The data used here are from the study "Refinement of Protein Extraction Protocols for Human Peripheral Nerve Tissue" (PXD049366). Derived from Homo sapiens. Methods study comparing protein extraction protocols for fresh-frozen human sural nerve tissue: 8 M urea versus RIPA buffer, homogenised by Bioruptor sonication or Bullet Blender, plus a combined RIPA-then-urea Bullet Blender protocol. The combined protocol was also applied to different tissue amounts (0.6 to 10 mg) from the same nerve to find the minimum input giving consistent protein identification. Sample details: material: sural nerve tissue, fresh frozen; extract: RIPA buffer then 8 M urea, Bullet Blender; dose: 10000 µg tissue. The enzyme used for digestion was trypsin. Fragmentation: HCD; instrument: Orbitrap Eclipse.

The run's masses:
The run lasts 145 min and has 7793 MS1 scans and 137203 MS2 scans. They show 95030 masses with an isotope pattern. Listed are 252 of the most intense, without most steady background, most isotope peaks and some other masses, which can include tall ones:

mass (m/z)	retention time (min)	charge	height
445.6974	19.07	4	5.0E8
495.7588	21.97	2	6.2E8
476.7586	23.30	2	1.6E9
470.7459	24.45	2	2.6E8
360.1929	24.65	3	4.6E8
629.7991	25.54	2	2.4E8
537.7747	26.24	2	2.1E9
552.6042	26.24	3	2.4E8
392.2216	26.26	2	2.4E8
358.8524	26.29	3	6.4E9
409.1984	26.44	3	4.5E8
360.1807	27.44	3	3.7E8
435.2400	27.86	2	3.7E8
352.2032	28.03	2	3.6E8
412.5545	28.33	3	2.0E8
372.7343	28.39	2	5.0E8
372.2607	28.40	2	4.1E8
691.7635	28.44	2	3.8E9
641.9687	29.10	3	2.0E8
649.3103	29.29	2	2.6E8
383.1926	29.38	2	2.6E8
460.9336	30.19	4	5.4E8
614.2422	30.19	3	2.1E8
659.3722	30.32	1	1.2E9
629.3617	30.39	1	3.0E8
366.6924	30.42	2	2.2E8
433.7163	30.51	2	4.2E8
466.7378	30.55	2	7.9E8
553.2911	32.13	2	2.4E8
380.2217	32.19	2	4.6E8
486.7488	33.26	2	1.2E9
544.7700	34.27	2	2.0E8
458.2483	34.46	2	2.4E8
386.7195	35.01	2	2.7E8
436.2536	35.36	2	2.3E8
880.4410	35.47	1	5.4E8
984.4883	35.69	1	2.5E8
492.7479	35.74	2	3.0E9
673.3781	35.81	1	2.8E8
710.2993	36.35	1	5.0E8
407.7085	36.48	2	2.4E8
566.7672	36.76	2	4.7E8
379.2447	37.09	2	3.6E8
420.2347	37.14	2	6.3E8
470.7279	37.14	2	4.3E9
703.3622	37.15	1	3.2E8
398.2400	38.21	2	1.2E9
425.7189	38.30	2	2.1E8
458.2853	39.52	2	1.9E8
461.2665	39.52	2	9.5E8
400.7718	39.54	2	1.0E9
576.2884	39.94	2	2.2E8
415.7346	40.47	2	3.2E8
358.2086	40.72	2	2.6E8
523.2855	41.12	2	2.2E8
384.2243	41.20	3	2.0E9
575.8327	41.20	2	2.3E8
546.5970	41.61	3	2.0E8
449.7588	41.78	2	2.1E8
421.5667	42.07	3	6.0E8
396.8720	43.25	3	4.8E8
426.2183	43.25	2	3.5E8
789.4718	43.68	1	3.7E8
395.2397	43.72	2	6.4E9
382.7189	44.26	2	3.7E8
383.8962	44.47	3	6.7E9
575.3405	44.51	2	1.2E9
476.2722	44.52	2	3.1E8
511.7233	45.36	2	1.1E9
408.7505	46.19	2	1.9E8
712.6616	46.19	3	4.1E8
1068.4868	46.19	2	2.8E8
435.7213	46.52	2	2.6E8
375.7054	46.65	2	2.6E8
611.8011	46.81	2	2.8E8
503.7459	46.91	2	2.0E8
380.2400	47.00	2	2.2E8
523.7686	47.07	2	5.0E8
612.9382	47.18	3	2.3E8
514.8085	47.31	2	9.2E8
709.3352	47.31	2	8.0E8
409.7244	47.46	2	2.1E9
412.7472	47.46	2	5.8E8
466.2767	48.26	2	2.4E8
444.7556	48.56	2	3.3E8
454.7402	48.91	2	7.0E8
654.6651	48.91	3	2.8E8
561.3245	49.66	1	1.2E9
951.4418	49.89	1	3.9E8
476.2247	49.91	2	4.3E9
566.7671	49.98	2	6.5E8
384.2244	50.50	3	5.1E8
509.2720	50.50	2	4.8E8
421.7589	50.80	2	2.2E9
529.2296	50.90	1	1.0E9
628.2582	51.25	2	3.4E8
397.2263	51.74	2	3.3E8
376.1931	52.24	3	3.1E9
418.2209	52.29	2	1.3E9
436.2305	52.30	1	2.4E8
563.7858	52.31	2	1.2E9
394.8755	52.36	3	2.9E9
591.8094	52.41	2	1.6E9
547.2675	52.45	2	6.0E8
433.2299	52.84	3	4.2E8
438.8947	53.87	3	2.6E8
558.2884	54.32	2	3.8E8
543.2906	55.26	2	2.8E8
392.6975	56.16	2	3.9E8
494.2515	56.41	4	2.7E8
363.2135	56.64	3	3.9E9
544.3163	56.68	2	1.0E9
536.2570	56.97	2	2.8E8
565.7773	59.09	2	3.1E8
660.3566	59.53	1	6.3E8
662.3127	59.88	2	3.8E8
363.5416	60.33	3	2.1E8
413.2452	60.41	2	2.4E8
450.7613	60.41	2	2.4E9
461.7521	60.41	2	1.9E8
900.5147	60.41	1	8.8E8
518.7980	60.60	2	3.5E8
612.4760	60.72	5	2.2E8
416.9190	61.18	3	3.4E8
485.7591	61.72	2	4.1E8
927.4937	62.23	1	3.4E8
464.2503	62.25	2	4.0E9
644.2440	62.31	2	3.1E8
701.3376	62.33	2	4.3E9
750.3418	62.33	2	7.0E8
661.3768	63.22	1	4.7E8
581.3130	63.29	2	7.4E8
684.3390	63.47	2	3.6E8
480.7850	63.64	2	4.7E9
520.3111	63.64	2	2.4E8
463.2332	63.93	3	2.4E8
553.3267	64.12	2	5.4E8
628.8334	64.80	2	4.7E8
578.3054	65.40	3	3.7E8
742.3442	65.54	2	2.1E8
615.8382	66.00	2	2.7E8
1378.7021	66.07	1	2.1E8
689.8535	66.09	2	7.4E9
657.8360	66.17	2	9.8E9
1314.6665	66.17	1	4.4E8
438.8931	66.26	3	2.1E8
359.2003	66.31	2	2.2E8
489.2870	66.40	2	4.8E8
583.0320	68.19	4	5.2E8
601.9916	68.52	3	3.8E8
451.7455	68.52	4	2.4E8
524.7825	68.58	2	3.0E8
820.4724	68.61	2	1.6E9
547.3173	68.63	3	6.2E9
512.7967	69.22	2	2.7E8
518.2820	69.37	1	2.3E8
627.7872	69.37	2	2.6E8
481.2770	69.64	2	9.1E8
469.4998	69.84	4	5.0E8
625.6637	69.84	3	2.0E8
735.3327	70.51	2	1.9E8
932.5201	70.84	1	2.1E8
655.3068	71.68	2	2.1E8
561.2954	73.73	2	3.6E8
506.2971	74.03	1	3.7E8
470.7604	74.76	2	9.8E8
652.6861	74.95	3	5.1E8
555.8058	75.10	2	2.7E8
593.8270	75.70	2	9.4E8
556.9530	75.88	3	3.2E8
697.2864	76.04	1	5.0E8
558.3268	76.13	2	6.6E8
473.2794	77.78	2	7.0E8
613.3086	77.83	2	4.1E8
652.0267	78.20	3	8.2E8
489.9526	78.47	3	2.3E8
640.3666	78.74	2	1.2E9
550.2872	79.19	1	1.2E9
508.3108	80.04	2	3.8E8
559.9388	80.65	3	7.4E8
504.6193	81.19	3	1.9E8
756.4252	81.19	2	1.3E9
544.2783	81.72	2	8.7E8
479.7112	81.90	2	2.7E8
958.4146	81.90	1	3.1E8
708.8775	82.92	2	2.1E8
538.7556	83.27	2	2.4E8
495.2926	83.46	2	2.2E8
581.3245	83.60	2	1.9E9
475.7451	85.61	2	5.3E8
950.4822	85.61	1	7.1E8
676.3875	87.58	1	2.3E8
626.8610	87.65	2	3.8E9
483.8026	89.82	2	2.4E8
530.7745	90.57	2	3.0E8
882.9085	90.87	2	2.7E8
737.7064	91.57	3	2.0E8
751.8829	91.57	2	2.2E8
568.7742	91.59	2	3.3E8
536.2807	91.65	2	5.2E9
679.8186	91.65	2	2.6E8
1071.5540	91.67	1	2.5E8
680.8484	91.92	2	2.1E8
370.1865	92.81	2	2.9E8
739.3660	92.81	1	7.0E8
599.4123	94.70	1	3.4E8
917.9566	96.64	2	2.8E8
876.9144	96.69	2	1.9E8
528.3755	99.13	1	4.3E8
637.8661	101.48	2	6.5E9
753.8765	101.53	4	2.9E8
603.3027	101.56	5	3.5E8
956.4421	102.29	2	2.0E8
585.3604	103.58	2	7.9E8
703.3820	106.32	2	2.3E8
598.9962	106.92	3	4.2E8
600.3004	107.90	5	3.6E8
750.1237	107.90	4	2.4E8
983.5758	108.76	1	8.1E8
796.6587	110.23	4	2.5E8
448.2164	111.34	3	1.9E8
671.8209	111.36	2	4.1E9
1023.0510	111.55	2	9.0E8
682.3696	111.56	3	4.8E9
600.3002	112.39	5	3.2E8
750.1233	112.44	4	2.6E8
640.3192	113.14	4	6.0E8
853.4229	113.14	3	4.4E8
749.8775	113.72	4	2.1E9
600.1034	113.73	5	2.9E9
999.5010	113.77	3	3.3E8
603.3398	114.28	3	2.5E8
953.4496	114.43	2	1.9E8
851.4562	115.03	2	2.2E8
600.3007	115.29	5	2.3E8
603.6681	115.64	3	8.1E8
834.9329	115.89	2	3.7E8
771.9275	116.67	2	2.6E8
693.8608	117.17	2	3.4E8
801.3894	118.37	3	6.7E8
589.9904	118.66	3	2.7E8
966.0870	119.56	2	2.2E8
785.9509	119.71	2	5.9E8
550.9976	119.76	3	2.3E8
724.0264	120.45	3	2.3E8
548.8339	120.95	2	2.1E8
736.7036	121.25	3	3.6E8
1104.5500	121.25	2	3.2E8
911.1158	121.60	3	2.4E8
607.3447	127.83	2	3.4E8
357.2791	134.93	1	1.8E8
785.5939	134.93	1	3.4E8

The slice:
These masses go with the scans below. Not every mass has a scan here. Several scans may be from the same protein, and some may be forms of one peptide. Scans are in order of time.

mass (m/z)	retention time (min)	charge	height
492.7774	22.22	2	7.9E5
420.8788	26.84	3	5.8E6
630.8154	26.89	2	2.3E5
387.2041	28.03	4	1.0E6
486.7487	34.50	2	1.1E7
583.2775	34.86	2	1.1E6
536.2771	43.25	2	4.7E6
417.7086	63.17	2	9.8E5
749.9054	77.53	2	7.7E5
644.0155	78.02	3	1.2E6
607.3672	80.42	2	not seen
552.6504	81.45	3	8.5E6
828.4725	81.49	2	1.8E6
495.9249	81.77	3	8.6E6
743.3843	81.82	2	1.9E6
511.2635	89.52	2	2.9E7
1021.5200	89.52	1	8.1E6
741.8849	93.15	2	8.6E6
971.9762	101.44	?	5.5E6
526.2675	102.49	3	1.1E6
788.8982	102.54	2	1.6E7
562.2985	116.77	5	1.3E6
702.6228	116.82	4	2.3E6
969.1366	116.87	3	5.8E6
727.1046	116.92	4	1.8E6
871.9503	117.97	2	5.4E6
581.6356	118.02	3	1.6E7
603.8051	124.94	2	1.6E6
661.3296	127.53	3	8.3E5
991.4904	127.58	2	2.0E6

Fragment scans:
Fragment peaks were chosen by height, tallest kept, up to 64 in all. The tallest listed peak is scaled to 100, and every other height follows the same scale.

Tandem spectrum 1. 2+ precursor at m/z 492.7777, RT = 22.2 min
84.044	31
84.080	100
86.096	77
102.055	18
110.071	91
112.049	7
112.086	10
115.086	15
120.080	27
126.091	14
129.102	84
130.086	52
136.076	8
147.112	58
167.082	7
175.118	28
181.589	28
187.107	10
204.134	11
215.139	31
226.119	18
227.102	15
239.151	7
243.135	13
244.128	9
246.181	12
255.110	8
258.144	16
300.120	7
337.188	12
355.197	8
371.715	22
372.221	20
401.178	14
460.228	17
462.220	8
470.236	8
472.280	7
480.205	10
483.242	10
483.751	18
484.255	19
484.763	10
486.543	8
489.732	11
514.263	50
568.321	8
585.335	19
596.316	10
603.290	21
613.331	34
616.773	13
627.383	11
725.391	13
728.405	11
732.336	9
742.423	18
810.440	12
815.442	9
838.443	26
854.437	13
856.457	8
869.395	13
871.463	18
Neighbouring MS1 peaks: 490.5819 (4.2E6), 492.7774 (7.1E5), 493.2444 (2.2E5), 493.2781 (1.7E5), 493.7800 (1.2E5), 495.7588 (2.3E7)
What it could be:
1. LEDRVPQK, 0.99
Source protein: Alpha-actinin-4 (ACTN4, O43707)
Peak identities:
  84.044 immonium E-H2O
  84.080 immonium K-NH3
  86.096 immonium L/I
  102.055 immonium E
  112.086 immonium R-NH3
  129.102 y(1)-H2O
  130.086 y(1)-NH3
  147.112 y(1)
  215.139 a(2)
  243.135 b(2)
  258.144 y(2)-NH3
  355.197 y(3)-NH3
  371.715 y(6)^2
  372.221 y(3)
  401.178 int(EDR)
  514.263 b(4)
  585.335 a(5)
  613.331 b(5)
  725.391 y(6)-NH3
  742.423 y(6)
  838.443 b(7)
  854.437 y(7)-NH3
  871.463 y(7)

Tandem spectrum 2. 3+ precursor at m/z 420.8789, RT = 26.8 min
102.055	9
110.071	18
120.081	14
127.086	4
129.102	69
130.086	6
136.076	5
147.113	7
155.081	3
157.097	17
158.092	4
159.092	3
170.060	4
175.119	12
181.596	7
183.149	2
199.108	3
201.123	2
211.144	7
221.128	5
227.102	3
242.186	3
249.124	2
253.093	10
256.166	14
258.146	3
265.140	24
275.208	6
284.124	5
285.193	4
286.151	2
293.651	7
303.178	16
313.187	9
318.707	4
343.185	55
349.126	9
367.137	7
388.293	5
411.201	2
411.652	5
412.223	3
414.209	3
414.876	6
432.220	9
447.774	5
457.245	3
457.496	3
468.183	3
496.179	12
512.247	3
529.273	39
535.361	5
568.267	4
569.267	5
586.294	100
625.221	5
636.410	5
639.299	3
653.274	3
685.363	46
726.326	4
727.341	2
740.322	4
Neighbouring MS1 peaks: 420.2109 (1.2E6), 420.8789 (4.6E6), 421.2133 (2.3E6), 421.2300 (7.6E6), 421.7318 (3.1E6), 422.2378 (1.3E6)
What it could be:
1. HDNEETFLKK, 0.99
Source protein: Albumin (ALB, P02768)
Peak identities:
  102.055 immonium E
  110.071 immonium H
  120.081 immonium F
  129.102 y(1)-H2O
  130.086 y(1)-NH3
  147.113 y(1)
  253.093 b(2)
  275.208 y(2)
  318.707 y(5)^2
  349.126 b(3)-H2O
  367.137 b(3)
  388.293 y(3)
  414.876 prec-H2O^3
  468.183 a(4)
  496.179 b(4)
  535.361 y(4)
  625.221 b(5)
  636.410 y(5)

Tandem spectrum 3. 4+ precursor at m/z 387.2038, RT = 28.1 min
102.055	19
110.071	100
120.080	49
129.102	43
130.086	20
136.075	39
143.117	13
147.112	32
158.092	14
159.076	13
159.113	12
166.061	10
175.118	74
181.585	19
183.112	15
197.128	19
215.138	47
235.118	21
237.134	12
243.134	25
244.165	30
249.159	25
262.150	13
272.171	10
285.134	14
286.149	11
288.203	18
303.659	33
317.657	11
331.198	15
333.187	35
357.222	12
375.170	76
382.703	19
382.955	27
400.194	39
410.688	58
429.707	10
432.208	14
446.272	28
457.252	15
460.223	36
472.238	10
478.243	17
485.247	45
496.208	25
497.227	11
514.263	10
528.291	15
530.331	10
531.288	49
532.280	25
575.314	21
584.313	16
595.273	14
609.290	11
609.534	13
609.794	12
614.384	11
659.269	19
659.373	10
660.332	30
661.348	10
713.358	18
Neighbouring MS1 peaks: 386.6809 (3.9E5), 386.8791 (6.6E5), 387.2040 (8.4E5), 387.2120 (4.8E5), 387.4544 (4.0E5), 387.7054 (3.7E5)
What it could be:
1. RENPHDAVVFHPK, 0.99
Source protein: Porphobilinogen deaminase (HMBS, P08397)
Peak identities:
  102.055 immonium E
  110.071 immonium H
  120.080 immonium F
  129.102 y(1)-H2O
  130.086 y(1)-NH3
  147.112 y(1)
  244.165 y(2)
  286.149 b(2)
  317.657 b(5)^2
  375.170 b(6)^2
  382.703 prec-H2O^4
  382.955 prec-H2O^4 13C
  400.194 b(3)
  410.688 b(7)^2
  460.223 b(8)^2
  528.291 y(4)

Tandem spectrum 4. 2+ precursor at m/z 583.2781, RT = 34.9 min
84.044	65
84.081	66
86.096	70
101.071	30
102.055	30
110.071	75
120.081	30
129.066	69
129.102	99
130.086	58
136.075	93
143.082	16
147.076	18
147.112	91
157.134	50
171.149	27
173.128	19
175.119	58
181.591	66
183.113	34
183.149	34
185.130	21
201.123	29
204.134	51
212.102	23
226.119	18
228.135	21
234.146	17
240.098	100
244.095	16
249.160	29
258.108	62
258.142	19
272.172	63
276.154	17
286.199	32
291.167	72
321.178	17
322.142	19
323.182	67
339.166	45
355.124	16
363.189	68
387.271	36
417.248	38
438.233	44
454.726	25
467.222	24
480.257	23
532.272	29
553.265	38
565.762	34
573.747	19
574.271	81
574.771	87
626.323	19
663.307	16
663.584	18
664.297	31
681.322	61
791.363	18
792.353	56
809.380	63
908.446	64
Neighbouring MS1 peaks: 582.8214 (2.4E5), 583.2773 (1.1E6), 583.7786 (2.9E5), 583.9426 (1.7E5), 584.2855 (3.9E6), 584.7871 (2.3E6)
What it could be:
1. EQVQQDFSGK, 0.99
Source protein: Ankyrin-2 (ANK2, Q01484)
Peak identities:
  84.044 immonium E-H2O
  84.081 immonium K-NH3
  101.071 immonium Q
  102.055 a(1)
  120.081 immonium F
  129.102 y(1)-H2O
  130.086 y(1)-NH3
  147.112 y(1)
  204.134 y(2)
  228.135 int(QV)
  240.098 b(2)-H2O
  244.095 int(QD)
  258.108 b(2)
  291.167 y(3)
  339.166 b(3)-H2O
  438.233 y(4)
  454.726 y(8)^2
  467.222 b(4)-H2O
  553.265 y(5)
  574.271 prec-H2O^2
  574.771 prec-NH3^2
  663.307 y(6)-H2O
  664.297 y(6)-NH3
  681.322 y(6)
  791.363 y(7)-H2O
  792.353 y(7)-NH3
  809.380 y(7)
  908.446 y(8)

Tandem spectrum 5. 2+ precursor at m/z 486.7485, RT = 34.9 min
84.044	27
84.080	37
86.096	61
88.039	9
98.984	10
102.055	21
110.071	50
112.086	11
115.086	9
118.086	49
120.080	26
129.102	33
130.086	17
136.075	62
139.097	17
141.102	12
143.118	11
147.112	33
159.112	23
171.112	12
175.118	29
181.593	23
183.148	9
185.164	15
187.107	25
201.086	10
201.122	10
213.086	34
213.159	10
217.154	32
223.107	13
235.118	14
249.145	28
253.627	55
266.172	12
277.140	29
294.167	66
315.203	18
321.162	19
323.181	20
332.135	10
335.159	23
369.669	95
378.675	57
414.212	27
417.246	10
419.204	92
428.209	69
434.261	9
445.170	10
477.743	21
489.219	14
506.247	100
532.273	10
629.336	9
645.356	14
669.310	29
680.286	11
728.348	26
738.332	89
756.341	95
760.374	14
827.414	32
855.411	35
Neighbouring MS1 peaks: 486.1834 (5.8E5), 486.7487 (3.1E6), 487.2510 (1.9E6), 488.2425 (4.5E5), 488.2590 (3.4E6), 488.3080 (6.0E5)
What it could be:
1. RHPDYSVV, 0.95
Source protein: Albumin (ALB, P02768)
Peak identities:
  88.039 immonium D
  110.071 immonium H
  112.086 immonium R-NH3
  118.086 y(1)
  136.075 immonium Y
  159.112 int(SV-CO)
  187.107 int(SV)
  213.086 int(PD)
  217.154 y(2)
  235.118 int(HP)
  253.627 b(4)^2
  266.172 a(2)
  277.140 b(2)-NH3
  294.167 b(2)
  335.159 b(5)^2
  369.669 b(6)-H2O^2
  378.675 b(6)^2
  419.204 b(7)-H2O^2
  428.209 b(7)^2
  477.743 prec-H2O^2
  489.219 b(4)-NH3
  506.247 b(4)
  669.310 b(5)
  728.348 a(6)
  738.332 b(6)-H2O
  756.341 b(6)
  827.414 a(7)
  855.411 b(7)

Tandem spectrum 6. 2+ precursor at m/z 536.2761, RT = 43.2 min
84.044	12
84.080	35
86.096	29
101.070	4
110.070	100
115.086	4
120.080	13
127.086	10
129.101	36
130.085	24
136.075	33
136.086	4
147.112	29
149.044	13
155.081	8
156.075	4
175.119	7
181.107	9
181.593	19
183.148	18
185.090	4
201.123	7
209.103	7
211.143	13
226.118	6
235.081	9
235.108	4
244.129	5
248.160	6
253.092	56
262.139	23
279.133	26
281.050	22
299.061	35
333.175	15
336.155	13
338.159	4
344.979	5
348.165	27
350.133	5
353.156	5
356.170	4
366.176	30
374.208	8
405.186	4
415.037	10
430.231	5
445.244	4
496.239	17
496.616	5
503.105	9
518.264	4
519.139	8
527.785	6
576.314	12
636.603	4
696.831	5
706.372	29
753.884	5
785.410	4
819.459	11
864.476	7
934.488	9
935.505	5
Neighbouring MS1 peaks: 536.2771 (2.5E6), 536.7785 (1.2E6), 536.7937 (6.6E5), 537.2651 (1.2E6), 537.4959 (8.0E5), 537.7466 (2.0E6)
What it could be:
1. HDIPIYADK, 0.99
Source protein: Inorganic pyrophosphatase (PPA1, Q15181)
Peak identities:
  84.080 immonium K-NH3
  86.096 immonium L/I
  110.070 immonium H
  129.101 y(1)-H2O
  130.085 y(1)-NH3
  136.075 immonium Y
  147.112 y(1)
  183.148 int(IP-CO)
  211.143 int(IP)
  235.081 b(2)-H2O
  235.108 int(YA)
  244.129 y(2)-H2O
  253.092 b(2)
  262.139 y(2)
  333.175 y(3)
  348.165 b(3)-H2O
  350.133 int(YAD)
  366.176 b(3)
  374.208 int(PIY)
  445.244 int(PIYA)
  496.239 y(4)
  576.314 b(5)
  706.372 y(6)
  819.459 y(7)
  934.488 y(8)

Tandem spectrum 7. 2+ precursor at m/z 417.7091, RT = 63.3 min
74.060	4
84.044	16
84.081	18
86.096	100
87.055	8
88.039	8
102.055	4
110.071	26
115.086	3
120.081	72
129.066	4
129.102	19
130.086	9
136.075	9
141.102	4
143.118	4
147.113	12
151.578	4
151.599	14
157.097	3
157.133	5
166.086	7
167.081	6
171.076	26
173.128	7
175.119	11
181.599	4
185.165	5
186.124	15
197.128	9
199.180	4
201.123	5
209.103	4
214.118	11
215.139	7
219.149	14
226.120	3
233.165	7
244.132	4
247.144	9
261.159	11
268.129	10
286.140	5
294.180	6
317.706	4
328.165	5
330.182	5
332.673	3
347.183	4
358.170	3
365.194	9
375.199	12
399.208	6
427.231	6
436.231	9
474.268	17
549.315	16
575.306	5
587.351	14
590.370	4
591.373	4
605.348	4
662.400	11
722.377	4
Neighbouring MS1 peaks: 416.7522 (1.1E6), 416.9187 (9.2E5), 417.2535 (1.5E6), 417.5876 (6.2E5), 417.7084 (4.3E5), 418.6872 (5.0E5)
What it could be: not identified

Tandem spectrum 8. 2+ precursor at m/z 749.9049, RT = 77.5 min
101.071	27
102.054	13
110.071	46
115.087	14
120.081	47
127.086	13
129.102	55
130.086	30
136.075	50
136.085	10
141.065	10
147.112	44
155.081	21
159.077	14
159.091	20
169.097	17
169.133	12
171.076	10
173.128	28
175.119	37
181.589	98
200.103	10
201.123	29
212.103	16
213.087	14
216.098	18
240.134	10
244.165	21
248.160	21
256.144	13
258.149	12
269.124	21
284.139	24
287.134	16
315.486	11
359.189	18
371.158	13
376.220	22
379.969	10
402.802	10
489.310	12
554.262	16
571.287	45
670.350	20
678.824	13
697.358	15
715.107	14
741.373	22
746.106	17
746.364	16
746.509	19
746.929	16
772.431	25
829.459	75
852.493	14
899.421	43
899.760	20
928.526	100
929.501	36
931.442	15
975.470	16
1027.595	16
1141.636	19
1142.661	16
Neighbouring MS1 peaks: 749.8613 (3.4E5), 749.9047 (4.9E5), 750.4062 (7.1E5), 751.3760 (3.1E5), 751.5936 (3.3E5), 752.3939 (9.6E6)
What it could be:
1. ASQANVVGPWIQTK, 0.99
Source protein: Alpha-actinin-4 (ACTN4, O43707)
Peak identities:
  101.071 immonium Q
  129.102 y(1)-H2O
  130.086 y(1)-NH3
  141.065 b(2)-H2O
  147.112 y(1)
  159.077 b(2)
  159.091 immonium W
  248.160 y(2)
  269.124 b(3)-H2O
  287.134 b(3)
  359.189 y(3)-NH3
  376.220 y(3)
  489.310 y(4)
  554.262 b(6)-NH3
  571.287 b(6)
  670.350 b(7)
  772.431 y(6)
  829.459 y(7)
  928.526 y(8)
  1027.595 y(9)
  1141.636 y(10)

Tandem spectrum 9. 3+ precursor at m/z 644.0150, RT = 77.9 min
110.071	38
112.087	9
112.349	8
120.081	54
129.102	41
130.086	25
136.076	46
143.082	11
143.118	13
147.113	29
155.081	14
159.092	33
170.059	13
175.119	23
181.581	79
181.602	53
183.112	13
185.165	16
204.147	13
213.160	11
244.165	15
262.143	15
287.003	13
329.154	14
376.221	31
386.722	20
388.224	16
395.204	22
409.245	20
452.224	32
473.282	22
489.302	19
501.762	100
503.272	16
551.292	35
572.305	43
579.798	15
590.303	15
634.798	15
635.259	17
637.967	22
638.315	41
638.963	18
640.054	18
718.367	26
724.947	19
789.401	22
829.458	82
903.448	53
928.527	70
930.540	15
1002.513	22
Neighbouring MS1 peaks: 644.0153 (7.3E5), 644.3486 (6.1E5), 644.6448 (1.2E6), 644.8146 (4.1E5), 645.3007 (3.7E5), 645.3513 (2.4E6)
Relative to scan 8, the neutral mass is about 431.23 Da heavier. Recurring here: that scan's y(1), y(3), y(4), y(7) and y(8). Shifted by that mass: scan 8's b(2) to 590.303 (b(5) here), b(3) to 718.367 (b(6) here), b(6) to 1002.513 (b(9) here).
What it could be:
1. RQFASQANVVGPWIQTK, 0.99
Source protein: Alpha-actinin-4 (ACTN4, O43707)
Peak identities:
  112.087 immonium R-NH3
  120.081 immonium F
  129.102 y(1)-H2O
  130.086 y(1)-NH3
  147.113 y(1)
  155.081 int(GP)
  159.092 immonium W
  376.221 y(3)
  386.722 y(6)^2
  395.204 b(7)^2
  452.224 b(8)^2
  489.302 y(4)
  501.762 b(9)^2
  503.272 b(4)
  551.292 b(10)^2
  572.305 b(5)-H2O
  579.798 b(11)^2
  590.303 b(5)
  718.367 b(6)
  789.401 b(7)
  829.458 y(7)
  903.448 b(8)
  928.527 y(8)
  1002.513 b(9)

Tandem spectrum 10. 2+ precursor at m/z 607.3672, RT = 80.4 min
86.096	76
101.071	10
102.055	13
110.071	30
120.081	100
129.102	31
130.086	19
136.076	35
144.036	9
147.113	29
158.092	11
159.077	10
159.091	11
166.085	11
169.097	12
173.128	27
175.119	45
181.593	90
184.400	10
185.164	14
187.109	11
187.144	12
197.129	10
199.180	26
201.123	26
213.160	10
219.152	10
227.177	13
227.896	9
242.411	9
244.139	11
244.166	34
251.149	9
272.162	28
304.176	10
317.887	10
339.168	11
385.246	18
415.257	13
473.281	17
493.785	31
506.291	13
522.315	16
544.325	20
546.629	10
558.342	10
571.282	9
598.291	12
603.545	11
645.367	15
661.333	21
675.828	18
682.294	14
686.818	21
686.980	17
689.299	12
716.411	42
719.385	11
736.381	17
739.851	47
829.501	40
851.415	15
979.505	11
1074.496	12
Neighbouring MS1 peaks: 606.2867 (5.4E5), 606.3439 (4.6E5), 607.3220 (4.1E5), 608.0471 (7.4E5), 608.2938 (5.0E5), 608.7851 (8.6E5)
What it could be:
1. SAIILATAGLQR, 0.99
Source protein: Porphobilinogen deaminase (HMBS, P08397)
Peak identities:
  86.096 immonium L/I
  101.071 immonium Q
  158.092 y(1)-NH3
  159.077 b(2)
  175.119 y(1)
  244.166 a(3)
  272.162 b(3)
  385.246 b(4)
  473.281 y(4)
  544.325 y(5)
  645.367 y(6)
  716.411 y(7)
  829.501 y(8)

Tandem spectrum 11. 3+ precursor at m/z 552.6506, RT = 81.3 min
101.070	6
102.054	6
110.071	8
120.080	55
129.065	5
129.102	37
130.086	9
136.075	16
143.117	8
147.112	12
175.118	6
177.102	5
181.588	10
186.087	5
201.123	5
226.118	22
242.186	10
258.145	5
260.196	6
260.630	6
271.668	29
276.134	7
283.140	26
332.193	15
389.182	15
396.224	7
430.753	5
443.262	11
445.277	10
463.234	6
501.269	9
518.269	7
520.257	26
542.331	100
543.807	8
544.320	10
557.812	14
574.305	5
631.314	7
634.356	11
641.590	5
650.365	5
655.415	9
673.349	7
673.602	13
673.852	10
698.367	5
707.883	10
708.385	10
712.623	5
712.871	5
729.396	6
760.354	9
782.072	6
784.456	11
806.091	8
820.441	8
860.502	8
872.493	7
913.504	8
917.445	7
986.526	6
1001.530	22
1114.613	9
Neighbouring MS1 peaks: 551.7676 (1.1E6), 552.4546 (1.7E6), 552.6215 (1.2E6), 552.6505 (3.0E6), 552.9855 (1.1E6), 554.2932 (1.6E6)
What it could be:
1. LKPQYLEELPGQLK, 0.99
Source protein: Glutathione S-transferase Mu 3 (GSTM3, P21266)
Peak identities:
  101.070 immonium Q
  102.054 immonium E
  129.102 y(1)-H2O
  130.086 y(1)-NH3
  136.075 immonium Y
  147.112 y(1)
  242.186 b(2)
  260.196 y(2)
  271.668 y(5)^2
  283.140 int(PGQ)
  389.182 int(PQY)
  396.224 int(LPGQ)
  445.277 y(4)
  501.269 b(8)^2
  542.331 y(5)
  557.812 b(9)^2
  655.415 y(6)
  707.883 y(12)^2
  708.385 y(12)^2 13C
  760.354 int(PQYLEE)
  784.456 y(7)
  872.493 b(7)
  913.504 y(8)
  1001.530 b(8)
  1114.613 b(9)

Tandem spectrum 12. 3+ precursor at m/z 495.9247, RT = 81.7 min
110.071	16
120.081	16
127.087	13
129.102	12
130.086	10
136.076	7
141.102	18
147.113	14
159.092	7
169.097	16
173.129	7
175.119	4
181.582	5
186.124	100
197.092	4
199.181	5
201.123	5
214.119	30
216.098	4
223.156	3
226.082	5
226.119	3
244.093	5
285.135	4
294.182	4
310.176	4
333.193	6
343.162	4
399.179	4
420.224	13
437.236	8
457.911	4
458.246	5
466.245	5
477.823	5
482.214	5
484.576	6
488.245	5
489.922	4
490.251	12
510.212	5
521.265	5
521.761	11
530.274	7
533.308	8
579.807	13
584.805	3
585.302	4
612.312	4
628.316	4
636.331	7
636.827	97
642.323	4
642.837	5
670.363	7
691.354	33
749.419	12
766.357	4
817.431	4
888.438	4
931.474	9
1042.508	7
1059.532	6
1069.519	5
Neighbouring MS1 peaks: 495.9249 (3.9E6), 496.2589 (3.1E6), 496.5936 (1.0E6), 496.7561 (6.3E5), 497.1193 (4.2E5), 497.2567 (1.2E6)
What it could be:
1. NVNVQNFHISWK, 0.99
Source protein: Alpha-actinin-4 (ACTN4, O43707)
Peak identities:
  110.071 immonium H
  120.081 immonium F
  129.102 y(1)-H2O
  130.086 y(1)-NH3
  147.113 y(1)
  159.092 immonium W
  173.129 int(IS-CO)
  186.124 a(2)
  197.092 b(2)-NH3
  201.123 int(IS)
  214.119 b(2)
  285.135 int(FH)
  333.193 y(2)
  399.179 int(NFH)
  420.224 y(3)
  457.911 y(11)^3
  458.246 y(11)^3 13C
  466.245 y(7)^2
  489.922 prec-H2O^3
  490.251 prec-NH3^3
  521.265 y(8)-H2O^2
  521.761 y(8)-NH3^2
  530.274 y(8)^2
  533.308 y(4)
  579.807 y(9)^2
  628.316 y(10)-NH3^2
  636.827 y(10)^2
  670.363 y(5)
  817.431 y(6)
  931.474 y(7)
  1042.508 y(8)-NH3
  1059.532 y(8)

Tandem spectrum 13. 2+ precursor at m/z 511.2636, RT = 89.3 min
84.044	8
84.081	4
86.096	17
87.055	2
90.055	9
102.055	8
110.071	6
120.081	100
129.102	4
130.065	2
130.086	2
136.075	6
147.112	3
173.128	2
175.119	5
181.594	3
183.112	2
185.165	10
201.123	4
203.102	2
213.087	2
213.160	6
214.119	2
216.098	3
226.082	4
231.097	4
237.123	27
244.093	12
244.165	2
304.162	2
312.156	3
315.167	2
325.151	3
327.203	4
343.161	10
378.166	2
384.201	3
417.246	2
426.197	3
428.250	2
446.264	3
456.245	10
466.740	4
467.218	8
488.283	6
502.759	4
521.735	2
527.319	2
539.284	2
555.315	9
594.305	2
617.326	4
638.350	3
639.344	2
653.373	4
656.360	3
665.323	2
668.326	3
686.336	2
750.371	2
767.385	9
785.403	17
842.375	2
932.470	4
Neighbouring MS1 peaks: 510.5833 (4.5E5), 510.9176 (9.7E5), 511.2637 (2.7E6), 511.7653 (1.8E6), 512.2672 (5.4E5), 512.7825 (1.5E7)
What it could be:
1. LVNEVTEFA, 0.99
Source protein: Albumin (ALB, P02768)
Peak identities:
  84.044 immonium E-H2O
  86.096 immonium L/I
  87.055 immonium N
  90.055 y(1)
  102.055 immonium E
  120.081 immonium F
  173.128 int(VT-CO)
  183.112 int(VT-H2O)
  185.165 a(2)
  201.123 int(VT)
  203.102 int(TE-CO)
  213.087 int(TE-H2O)
  213.160 b(2)
  214.119 int(VN)
  216.098 int(NE-CO)
  226.082 int(NE-H2O)
  231.097 int(TE)
  237.123 y(2)
  244.093 int(NE)
  325.151 int(VNE-H2O)
  327.203 b(3)
  343.161 int(VNE)
  378.166 int(TEF)
  428.250 a(4)
  456.245 b(4)
  467.218 y(4)
  527.319 a(5)
  555.315 b(5)
  638.350 b(6)-H2O
  656.360 b(6)
  767.385 b(7)-H2O
  785.403 b(7)
  932.470 b(8)

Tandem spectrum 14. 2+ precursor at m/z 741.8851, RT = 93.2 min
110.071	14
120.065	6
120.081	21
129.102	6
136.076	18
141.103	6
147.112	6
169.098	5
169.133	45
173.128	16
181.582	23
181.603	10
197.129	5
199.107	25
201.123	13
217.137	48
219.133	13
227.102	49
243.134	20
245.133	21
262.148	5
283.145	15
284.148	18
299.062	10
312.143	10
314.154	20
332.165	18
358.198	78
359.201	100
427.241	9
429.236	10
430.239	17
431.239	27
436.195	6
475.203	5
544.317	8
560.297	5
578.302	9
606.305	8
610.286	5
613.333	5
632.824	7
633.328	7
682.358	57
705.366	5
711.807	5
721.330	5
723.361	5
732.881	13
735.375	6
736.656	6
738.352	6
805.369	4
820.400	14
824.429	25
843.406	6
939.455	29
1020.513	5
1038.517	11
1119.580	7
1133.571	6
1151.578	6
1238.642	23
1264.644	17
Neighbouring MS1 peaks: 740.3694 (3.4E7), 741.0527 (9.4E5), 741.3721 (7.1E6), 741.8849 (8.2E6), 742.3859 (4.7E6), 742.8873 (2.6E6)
What it could be:
1. IMSLVDPNHSGLVT, 0.99
Source protein: Alpha-actinin-4 (ACTN4, O43707)
Peak identities:
  110.071 immonium H
  120.065 y(1)
  201.123 y(2)-H2O
  217.137 a(2)
  219.133 y(2)
  245.133 b(2)
  314.154 b(3)-H2O
  332.165 b(3)
  427.241 b(4)-H2O
  436.195 int(PNHS)
  544.317 b(5)
  606.305 int(PNHSGL)
  613.333 y(6)
  632.824 b(12)^2
  633.328 b(12)^2 13C
  682.358 b(13)^2
  732.881 prec-H2O^2
  824.429 y(8)
  939.455 y(9)
  1020.513 y(10)-H2O
  1038.517 y(10)
  1238.642 y(12)
  1264.644 b(12)

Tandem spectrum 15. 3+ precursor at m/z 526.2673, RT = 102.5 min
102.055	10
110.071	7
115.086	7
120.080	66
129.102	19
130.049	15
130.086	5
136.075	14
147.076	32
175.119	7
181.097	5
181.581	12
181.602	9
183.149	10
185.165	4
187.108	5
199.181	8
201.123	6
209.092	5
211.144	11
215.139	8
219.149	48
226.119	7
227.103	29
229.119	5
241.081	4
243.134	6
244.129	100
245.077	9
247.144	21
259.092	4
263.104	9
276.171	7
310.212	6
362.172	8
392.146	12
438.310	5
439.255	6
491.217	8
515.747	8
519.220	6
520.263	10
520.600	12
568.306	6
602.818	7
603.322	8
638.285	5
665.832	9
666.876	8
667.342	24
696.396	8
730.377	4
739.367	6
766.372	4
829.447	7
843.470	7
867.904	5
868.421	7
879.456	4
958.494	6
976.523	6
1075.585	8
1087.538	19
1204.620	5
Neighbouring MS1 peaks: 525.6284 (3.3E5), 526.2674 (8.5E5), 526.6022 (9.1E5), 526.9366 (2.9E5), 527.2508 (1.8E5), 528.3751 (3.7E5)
What it could be:
1. VFDEFKPLVEEPQ, 0.99
Source protein: Albumin (ALB, P02768)
Peak identities:
  102.055 immonium E
  120.080 immonium F
  130.049 y(1)-NH3
  147.076 y(1)
  183.149 int(PL-CO)
  201.123 int(VE-CO)
  211.144 int(PL)
  219.149 a(2)
  226.119 y(2)-H2O
  227.103 y(2)-NH3
  229.119 int(VE)
  241.081 int(EE-H2O)
  244.129 y(2)
  245.077 int(DE)
  247.144 b(2)
  259.092 int(EE)
  263.104 int(FD)
  276.171 int(FK)
  310.212 int(PLV)
  362.172 b(3)
  392.146 int(FDE)
  438.310 int(KPLV)
  439.255 int(PLVE)
  491.217 b(4)
  520.263 prec-H2O^3
  520.600 prec-NH3^3
  602.818 b(10)^2
  603.322 b(10)^2 13C
  638.285 b(5)
  665.832 y(11)^2
  667.342 b(11)^2
  739.367 y(12)^2
  766.372 b(6)
  958.494 b(8)-H2O
  976.523 b(8)
  1075.585 b(9)
  1204.620 b(10)

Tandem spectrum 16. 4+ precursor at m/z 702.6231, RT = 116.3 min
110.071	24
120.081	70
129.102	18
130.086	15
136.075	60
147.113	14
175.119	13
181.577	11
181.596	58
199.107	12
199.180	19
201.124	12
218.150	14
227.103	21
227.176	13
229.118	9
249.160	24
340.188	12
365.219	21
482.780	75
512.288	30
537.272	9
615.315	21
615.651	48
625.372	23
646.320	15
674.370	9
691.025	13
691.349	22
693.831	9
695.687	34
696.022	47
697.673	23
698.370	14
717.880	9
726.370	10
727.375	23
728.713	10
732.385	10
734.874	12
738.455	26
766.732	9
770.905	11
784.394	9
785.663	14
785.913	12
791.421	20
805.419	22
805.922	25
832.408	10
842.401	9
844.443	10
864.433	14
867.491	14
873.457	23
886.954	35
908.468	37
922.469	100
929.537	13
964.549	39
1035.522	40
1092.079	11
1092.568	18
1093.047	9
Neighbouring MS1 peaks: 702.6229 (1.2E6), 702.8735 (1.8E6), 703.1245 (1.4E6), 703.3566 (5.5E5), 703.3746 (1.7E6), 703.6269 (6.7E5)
What it could be:
1. YLYEIARRHPYFYAPELLFFAK, 0.99
Source protein: Albumin (ALB, P02768)
Peak identities:
  110.071 immonium H
  120.081 immonium F
  129.102 y(1)-H2O
  130.086 y(1)-NH3
  136.075 immonium Y
  147.113 y(1)
  199.107 int(PE-CO)
  199.180 int(LL-CO)
  201.124 y(2)-NH3
  218.150 y(2)
  227.103 int(PE)
  227.176 int(LL)
  249.160 a(2)
  340.188 int(PEL)
  365.219 y(3)
  482.780 y(8)^2
  512.288 y(4)
  615.315 b(14)^3
  625.372 y(5)
  698.370 prec-NH3^4
  738.455 y(6)
  805.419 b(12)^2
  805.922 b(12)^2 13C
  844.443 y(20)^3
  867.491 y(7)
  886.954 b(13)^2
  922.469 b(14)^2
  964.549 y(8)
  1035.522 b(16)^2

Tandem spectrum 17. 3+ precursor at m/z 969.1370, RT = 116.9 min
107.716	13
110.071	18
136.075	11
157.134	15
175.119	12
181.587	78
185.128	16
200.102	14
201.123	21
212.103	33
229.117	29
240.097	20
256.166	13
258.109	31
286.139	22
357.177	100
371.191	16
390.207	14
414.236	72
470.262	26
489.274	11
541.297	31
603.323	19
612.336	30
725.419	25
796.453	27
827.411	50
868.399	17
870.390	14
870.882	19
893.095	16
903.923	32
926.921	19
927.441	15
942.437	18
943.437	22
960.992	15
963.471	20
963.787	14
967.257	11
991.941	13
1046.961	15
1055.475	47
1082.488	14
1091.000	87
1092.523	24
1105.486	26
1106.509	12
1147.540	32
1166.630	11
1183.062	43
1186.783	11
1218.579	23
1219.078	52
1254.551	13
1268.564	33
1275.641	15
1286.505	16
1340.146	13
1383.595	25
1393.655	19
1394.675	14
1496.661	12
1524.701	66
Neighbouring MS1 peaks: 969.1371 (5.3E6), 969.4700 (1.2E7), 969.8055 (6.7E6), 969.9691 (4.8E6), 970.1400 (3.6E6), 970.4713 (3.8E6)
What it could be:
1. VEQIAAIAQELNELDYYDSHNVNTR, 0.99
Source protein: Alpha-actinin-4 (ACTN4, O43707)
Peak identities:
  110.071 immonium H
  136.075 immonium Y
  157.134 int(IA-CO)
  175.119 y(1)
  185.128 int(IA)
  200.102 int(AQ)
  201.123 a(2)
  229.117 b(2)
  240.097 int(EQ-H2O)
  256.166 int(IAA)
  258.109 int(EQ)
  357.177 b(3)
  371.191 int(EQI)
  390.207 y(3)
  470.262 b(4)
  489.274 y(4)
  541.297 b(5)
  603.323 y(5)
  612.336 b(6)
  725.419 b(7)
  796.453 b(8)
  827.411 y(7)
  870.390 y(14)^2
  893.095 y(23)^3
  926.921 y(15)^2
  942.437 y(8)
  943.437 y(8) 13C
  963.471 prec-NH3^3
  1046.961 y(17)-NH3^2
  1055.475 y(17)^2
  1082.488 y(18)-NH3^2
  1091.000 y(18)^2
  1105.486 y(9)
  1147.540 y(19)^2
  1166.630 b(11)
  1183.062 y(20)^2
  1218.579 y(21)^2
  1219.078 y(21)^2 13C
  1268.564 y(10)
  1383.595 y(11)
  1394.675 y(24)-H2O^2
  1496.661 y(12)

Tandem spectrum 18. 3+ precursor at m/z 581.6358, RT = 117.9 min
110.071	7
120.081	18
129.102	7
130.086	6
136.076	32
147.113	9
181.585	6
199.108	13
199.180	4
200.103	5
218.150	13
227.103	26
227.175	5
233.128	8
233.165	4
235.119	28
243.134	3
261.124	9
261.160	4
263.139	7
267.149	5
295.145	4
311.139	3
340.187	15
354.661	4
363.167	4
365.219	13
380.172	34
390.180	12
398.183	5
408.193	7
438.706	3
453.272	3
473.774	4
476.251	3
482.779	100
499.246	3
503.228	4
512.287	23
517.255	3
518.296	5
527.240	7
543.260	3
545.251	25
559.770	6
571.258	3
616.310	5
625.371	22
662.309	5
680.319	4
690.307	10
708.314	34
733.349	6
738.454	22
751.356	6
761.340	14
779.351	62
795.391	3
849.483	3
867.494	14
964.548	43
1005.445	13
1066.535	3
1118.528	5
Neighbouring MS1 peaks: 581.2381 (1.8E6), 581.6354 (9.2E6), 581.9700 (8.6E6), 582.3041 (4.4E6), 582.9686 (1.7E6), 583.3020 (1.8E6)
Compared with scan 16, the neutral mass is about 1064.58 Da lighter. The peaks in common include that scan's y(2), y(3), y(4), y(5), y(6), y(7), y(8) and y(8)^2. Shifted by that mass, divided by the ion's charge: that scan's b(13)^2 to 354.661 (b(5)^2 here), b(14)^2 to 390.180 (b(6)^2 here), b(16)^2 to 503.228 (b(8)^2 here).
What it could be:
1. HPYFYAPELLFFAK, 0.99
Source protein: Albumin (ALB, P02768)
Peak identities:
  110.071 immonium H
  120.081 immonium F
  129.102 y(1)-H2O
  130.086 y(1)-NH3
  136.076 immonium Y
  147.113 y(1)
  199.108 int(PE-CO)
  199.180 int(LL-CO)
  218.150 y(2)
  227.103 int(PE)
  227.175 int(LL)
  233.128 int(PY-CO)
  233.165 int(LF-CO)
  235.119 b(2)
  243.134 int(EL)
  261.124 int(PY)
  261.160 int(LF)
  267.149 int(FF-CO)
  295.145 int(FF)
  311.139 int(YF)
  340.187 int(PEL)
  354.661 b(5)^2
  365.219 y(3)
  380.172 b(3)-H2O
  390.180 b(6)^2
  398.183 b(3)
  408.193 int(PYF)
  438.706 b(7)^2
  453.272 int(PELL)
  473.774 y(8)-H2O^2
  482.779 y(8)^2
  503.228 b(8)^2
  512.287 y(4)
  517.255 a(4)
  518.296 y(9)^2
  527.240 b(4)-H2O
  545.251 b(4)
  559.770 b(9)^2
  571.258 int(PYFY)
  616.310 b(10)^2
  625.371 y(5)
  680.319 a(5)
  690.307 b(5)-H2O
  708.314 b(5)
  738.454 y(6)
  751.356 a(6)
  761.340 b(6)-H2O
  779.351 b(6)
  849.483 y(7)-H2O
  867.494 y(7)
  964.548 y(8)
  1005.445 b(8)
  1118.528 b(9)

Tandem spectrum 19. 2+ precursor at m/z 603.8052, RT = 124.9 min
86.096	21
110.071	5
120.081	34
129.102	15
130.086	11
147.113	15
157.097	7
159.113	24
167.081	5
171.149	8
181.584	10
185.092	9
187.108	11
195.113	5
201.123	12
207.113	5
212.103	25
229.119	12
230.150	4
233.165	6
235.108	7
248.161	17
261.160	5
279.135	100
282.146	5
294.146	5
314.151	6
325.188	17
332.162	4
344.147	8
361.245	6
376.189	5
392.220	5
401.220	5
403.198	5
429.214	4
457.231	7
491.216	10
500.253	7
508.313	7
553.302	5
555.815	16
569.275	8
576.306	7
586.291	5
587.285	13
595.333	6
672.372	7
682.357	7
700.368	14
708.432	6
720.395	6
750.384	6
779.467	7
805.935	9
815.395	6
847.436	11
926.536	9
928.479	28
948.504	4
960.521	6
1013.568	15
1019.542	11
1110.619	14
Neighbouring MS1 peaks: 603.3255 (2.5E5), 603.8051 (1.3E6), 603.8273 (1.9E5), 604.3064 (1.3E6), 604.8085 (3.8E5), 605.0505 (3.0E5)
What it could be:
1. LDLDFPNLPY, 0.50
Source protein: Glutathione S-transferase Mu 3 (GSTM3, P21266), if the peptide is right
Peak identities:
  86.096 immonium L/I
  120.081 immonium F
  201.123 a(2)
  229.119 b(2)
  279.135 y(2)
  325.188 int(PNL)
  344.147 int(DLD)
  376.189 int(LDF)
  392.220 y(3)
  457.231 b(4)
  491.216 int(DLDF)
  586.291 b(5)-H2O
  750.384 y(6)
  815.395 b(7)
  928.479 b(8)

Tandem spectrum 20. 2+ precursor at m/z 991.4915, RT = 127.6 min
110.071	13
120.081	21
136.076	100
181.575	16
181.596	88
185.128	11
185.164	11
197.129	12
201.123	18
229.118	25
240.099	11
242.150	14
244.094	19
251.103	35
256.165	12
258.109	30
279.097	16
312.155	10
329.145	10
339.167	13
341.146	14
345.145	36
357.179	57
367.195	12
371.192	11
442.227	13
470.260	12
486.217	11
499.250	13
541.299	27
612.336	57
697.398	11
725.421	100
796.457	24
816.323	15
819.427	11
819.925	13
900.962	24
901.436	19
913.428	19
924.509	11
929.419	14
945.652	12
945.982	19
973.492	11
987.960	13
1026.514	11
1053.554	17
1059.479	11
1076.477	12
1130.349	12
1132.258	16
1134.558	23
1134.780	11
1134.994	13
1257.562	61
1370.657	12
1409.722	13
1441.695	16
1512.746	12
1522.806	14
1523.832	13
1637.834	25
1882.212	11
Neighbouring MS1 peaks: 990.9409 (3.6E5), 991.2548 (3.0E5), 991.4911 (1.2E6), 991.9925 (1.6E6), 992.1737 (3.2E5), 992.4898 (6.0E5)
Relative to scan 17, this peptide measures about 923.42 Da lighter. The peaks in common include scan 17's b(2), b(3), b(4), b(5), b(6), b(7) and b(8). Moved by the same mass: scan 17's y(10) to 345.145 (y(2) here).
What it could be:
1. VEQIAAIAQELNELDYY, 0.99
Source protein: Alpha-actinin-4 (ACTN4, O43707) (or a close relative)
Peak identities:
  136.076 immonium Y
  185.128 int(IA)
  201.123 a(2)
  229.118 b(2)
  240.099 int(EQ-H2O)
  242.150 int(QI)
  244.094 int(NE)
  251.103 int(DY-CO)
  256.165 int(IAA)
  258.109 int(EQ)
  279.097 int(DY)
  329.145 int(AQE)
  339.167 b(3)-H2O
  345.145 y(2)
  357.179 b(3)
  371.192 int(EQI)
  442.227 int(EQIA)
  470.260 b(4)
  486.217 int(ELNE)
  541.299 b(5)
  612.336 b(6)
  725.421 b(7)
  796.457 b(8)
  924.509 b(9)
  929.419 y(7)
  1053.554 b(10)
  1257.562 y(10)
  1370.657 y(11)
  1409.722 b(13)
  1441.695 y(12)
  1512.746 y(13)
  1522.806 b(14)
  1637.834 b(15)

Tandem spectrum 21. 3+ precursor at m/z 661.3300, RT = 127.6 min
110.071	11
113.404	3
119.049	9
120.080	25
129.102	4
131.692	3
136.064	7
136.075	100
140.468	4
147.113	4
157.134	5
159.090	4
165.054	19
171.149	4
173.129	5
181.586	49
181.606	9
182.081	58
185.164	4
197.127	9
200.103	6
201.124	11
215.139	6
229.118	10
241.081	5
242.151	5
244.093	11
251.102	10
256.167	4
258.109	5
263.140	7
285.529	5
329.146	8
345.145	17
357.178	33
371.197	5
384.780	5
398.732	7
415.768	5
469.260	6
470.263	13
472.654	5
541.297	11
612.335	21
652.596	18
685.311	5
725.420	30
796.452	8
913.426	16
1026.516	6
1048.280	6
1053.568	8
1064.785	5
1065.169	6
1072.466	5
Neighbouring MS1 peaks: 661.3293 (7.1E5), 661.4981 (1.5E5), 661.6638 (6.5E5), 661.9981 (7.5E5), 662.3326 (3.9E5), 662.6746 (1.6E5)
Same neutral mass as scan 20, at another charge and at about the same time. The peaks in common include that scan's b(3), b(4), b(5), b(6), b(7), b(8), b(10) and y(2).
What it could be:
1. VEQIAAIAQELNELDYY, 0.99
Source protein: Alpha-actinin-4 (ACTN4, O43707) (or a close relative)
Peak identities:
  136.075 immonium Y
  182.081 y(1)
  200.103 int(AQ)
  201.124 a(2)
  229.118 b(2)
  242.151 int(QI)
  244.093 int(NE)
  256.167 int(IAA)
  258.109 int(EQ)
  329.146 int(AQE)
  345.145 y(2)
  357.178 b(3)
  470.263 b(4)
  541.297 b(5)
  612.335 b(6)
  725.420 b(7)
  796.452 b(8)
  1053.568 b(10)

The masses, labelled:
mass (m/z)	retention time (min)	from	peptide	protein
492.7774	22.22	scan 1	LEDRVPQK	ACTN4
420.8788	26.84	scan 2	HDNEETFLKK	ALB
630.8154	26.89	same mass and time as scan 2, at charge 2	HDNEETFLKK	ALB
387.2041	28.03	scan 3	RENPHDAVVFHPK	HMBS
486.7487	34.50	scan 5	RHPDYSVV	ALB
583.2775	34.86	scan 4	EQVQQDFSGK	ANK2
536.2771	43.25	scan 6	HDIPIYADK	PPA1
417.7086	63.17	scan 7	unknown	-
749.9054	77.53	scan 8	ASQANVVGPWIQTK	ACTN4
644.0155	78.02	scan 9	RQFASQANVVGPWIQTK	ACTN4
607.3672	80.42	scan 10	SAIILATAGLQR	HMBS
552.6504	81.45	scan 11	LKPQYLEELPGQLK	GSTM3
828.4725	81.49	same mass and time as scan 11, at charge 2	LKPQYLEELPGQLK	GSTM3
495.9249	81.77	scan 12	NVNVQNFHISWK	ACTN4
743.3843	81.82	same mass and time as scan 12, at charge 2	NVNVQNFHISWK	ACTN4
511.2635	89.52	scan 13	LVNEVTEFA	ALB
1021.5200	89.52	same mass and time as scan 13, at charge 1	LVNEVTEFA	ALB
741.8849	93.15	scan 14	IMSLVDPNHSGLVT	ACTN4
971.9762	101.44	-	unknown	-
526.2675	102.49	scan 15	VFDEFKPLVEEPQ	ALB
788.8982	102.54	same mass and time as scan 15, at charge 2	VFDEFKPLVEEPQ	ALB
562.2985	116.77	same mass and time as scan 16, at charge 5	YLYEIARRHPYFYAPELLFFAK	ALB
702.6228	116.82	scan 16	YLYEIARRHPYFYAPELLFFAK	ALB
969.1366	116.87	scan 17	VEQIAAIAQELNELDYYDSHNVNTR	ACTN4
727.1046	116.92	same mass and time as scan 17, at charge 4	VEQIAAIAQELNELDYYDSHNVNTR	ACTN4
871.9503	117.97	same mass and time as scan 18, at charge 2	HPYFYAPELLFFAK	ALB
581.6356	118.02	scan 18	HPYFYAPELLFFAK	ALB
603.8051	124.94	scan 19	LDLDFPNLPY (uncertain)	GSTM3, if the peptide is right
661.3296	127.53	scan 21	VEQIAAIAQELNELDYY	ACTN4 (or a close relative)
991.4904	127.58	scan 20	VEQIAAIAQELNELDYY	ACTN4 (or a close relative)

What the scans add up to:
- Scans 1, 8, 9, 12, 14, 17, 20 and 21: 7 peptides of Alpha-actinin-4 (ACTN4, O43707). These scans cover residues 182-193, 316-323, 470-494, 652-668 and 814-827 of its 911 residues. 1 of the peptides could also come from a close relative.
- Scans 2, 5, 13, 15, 16 and 18: 6 peptides of Albumin (ALB, P02768). These scans cover residues 66-74, 152-183, 361-368 and 397-409 of its 609 residues.
- Scans 3 and 10: 2 peptides of Porphobilinogen deaminase (HMBS, P08397). These scans cover residues 116-128 and 184-195 of its 361 residues.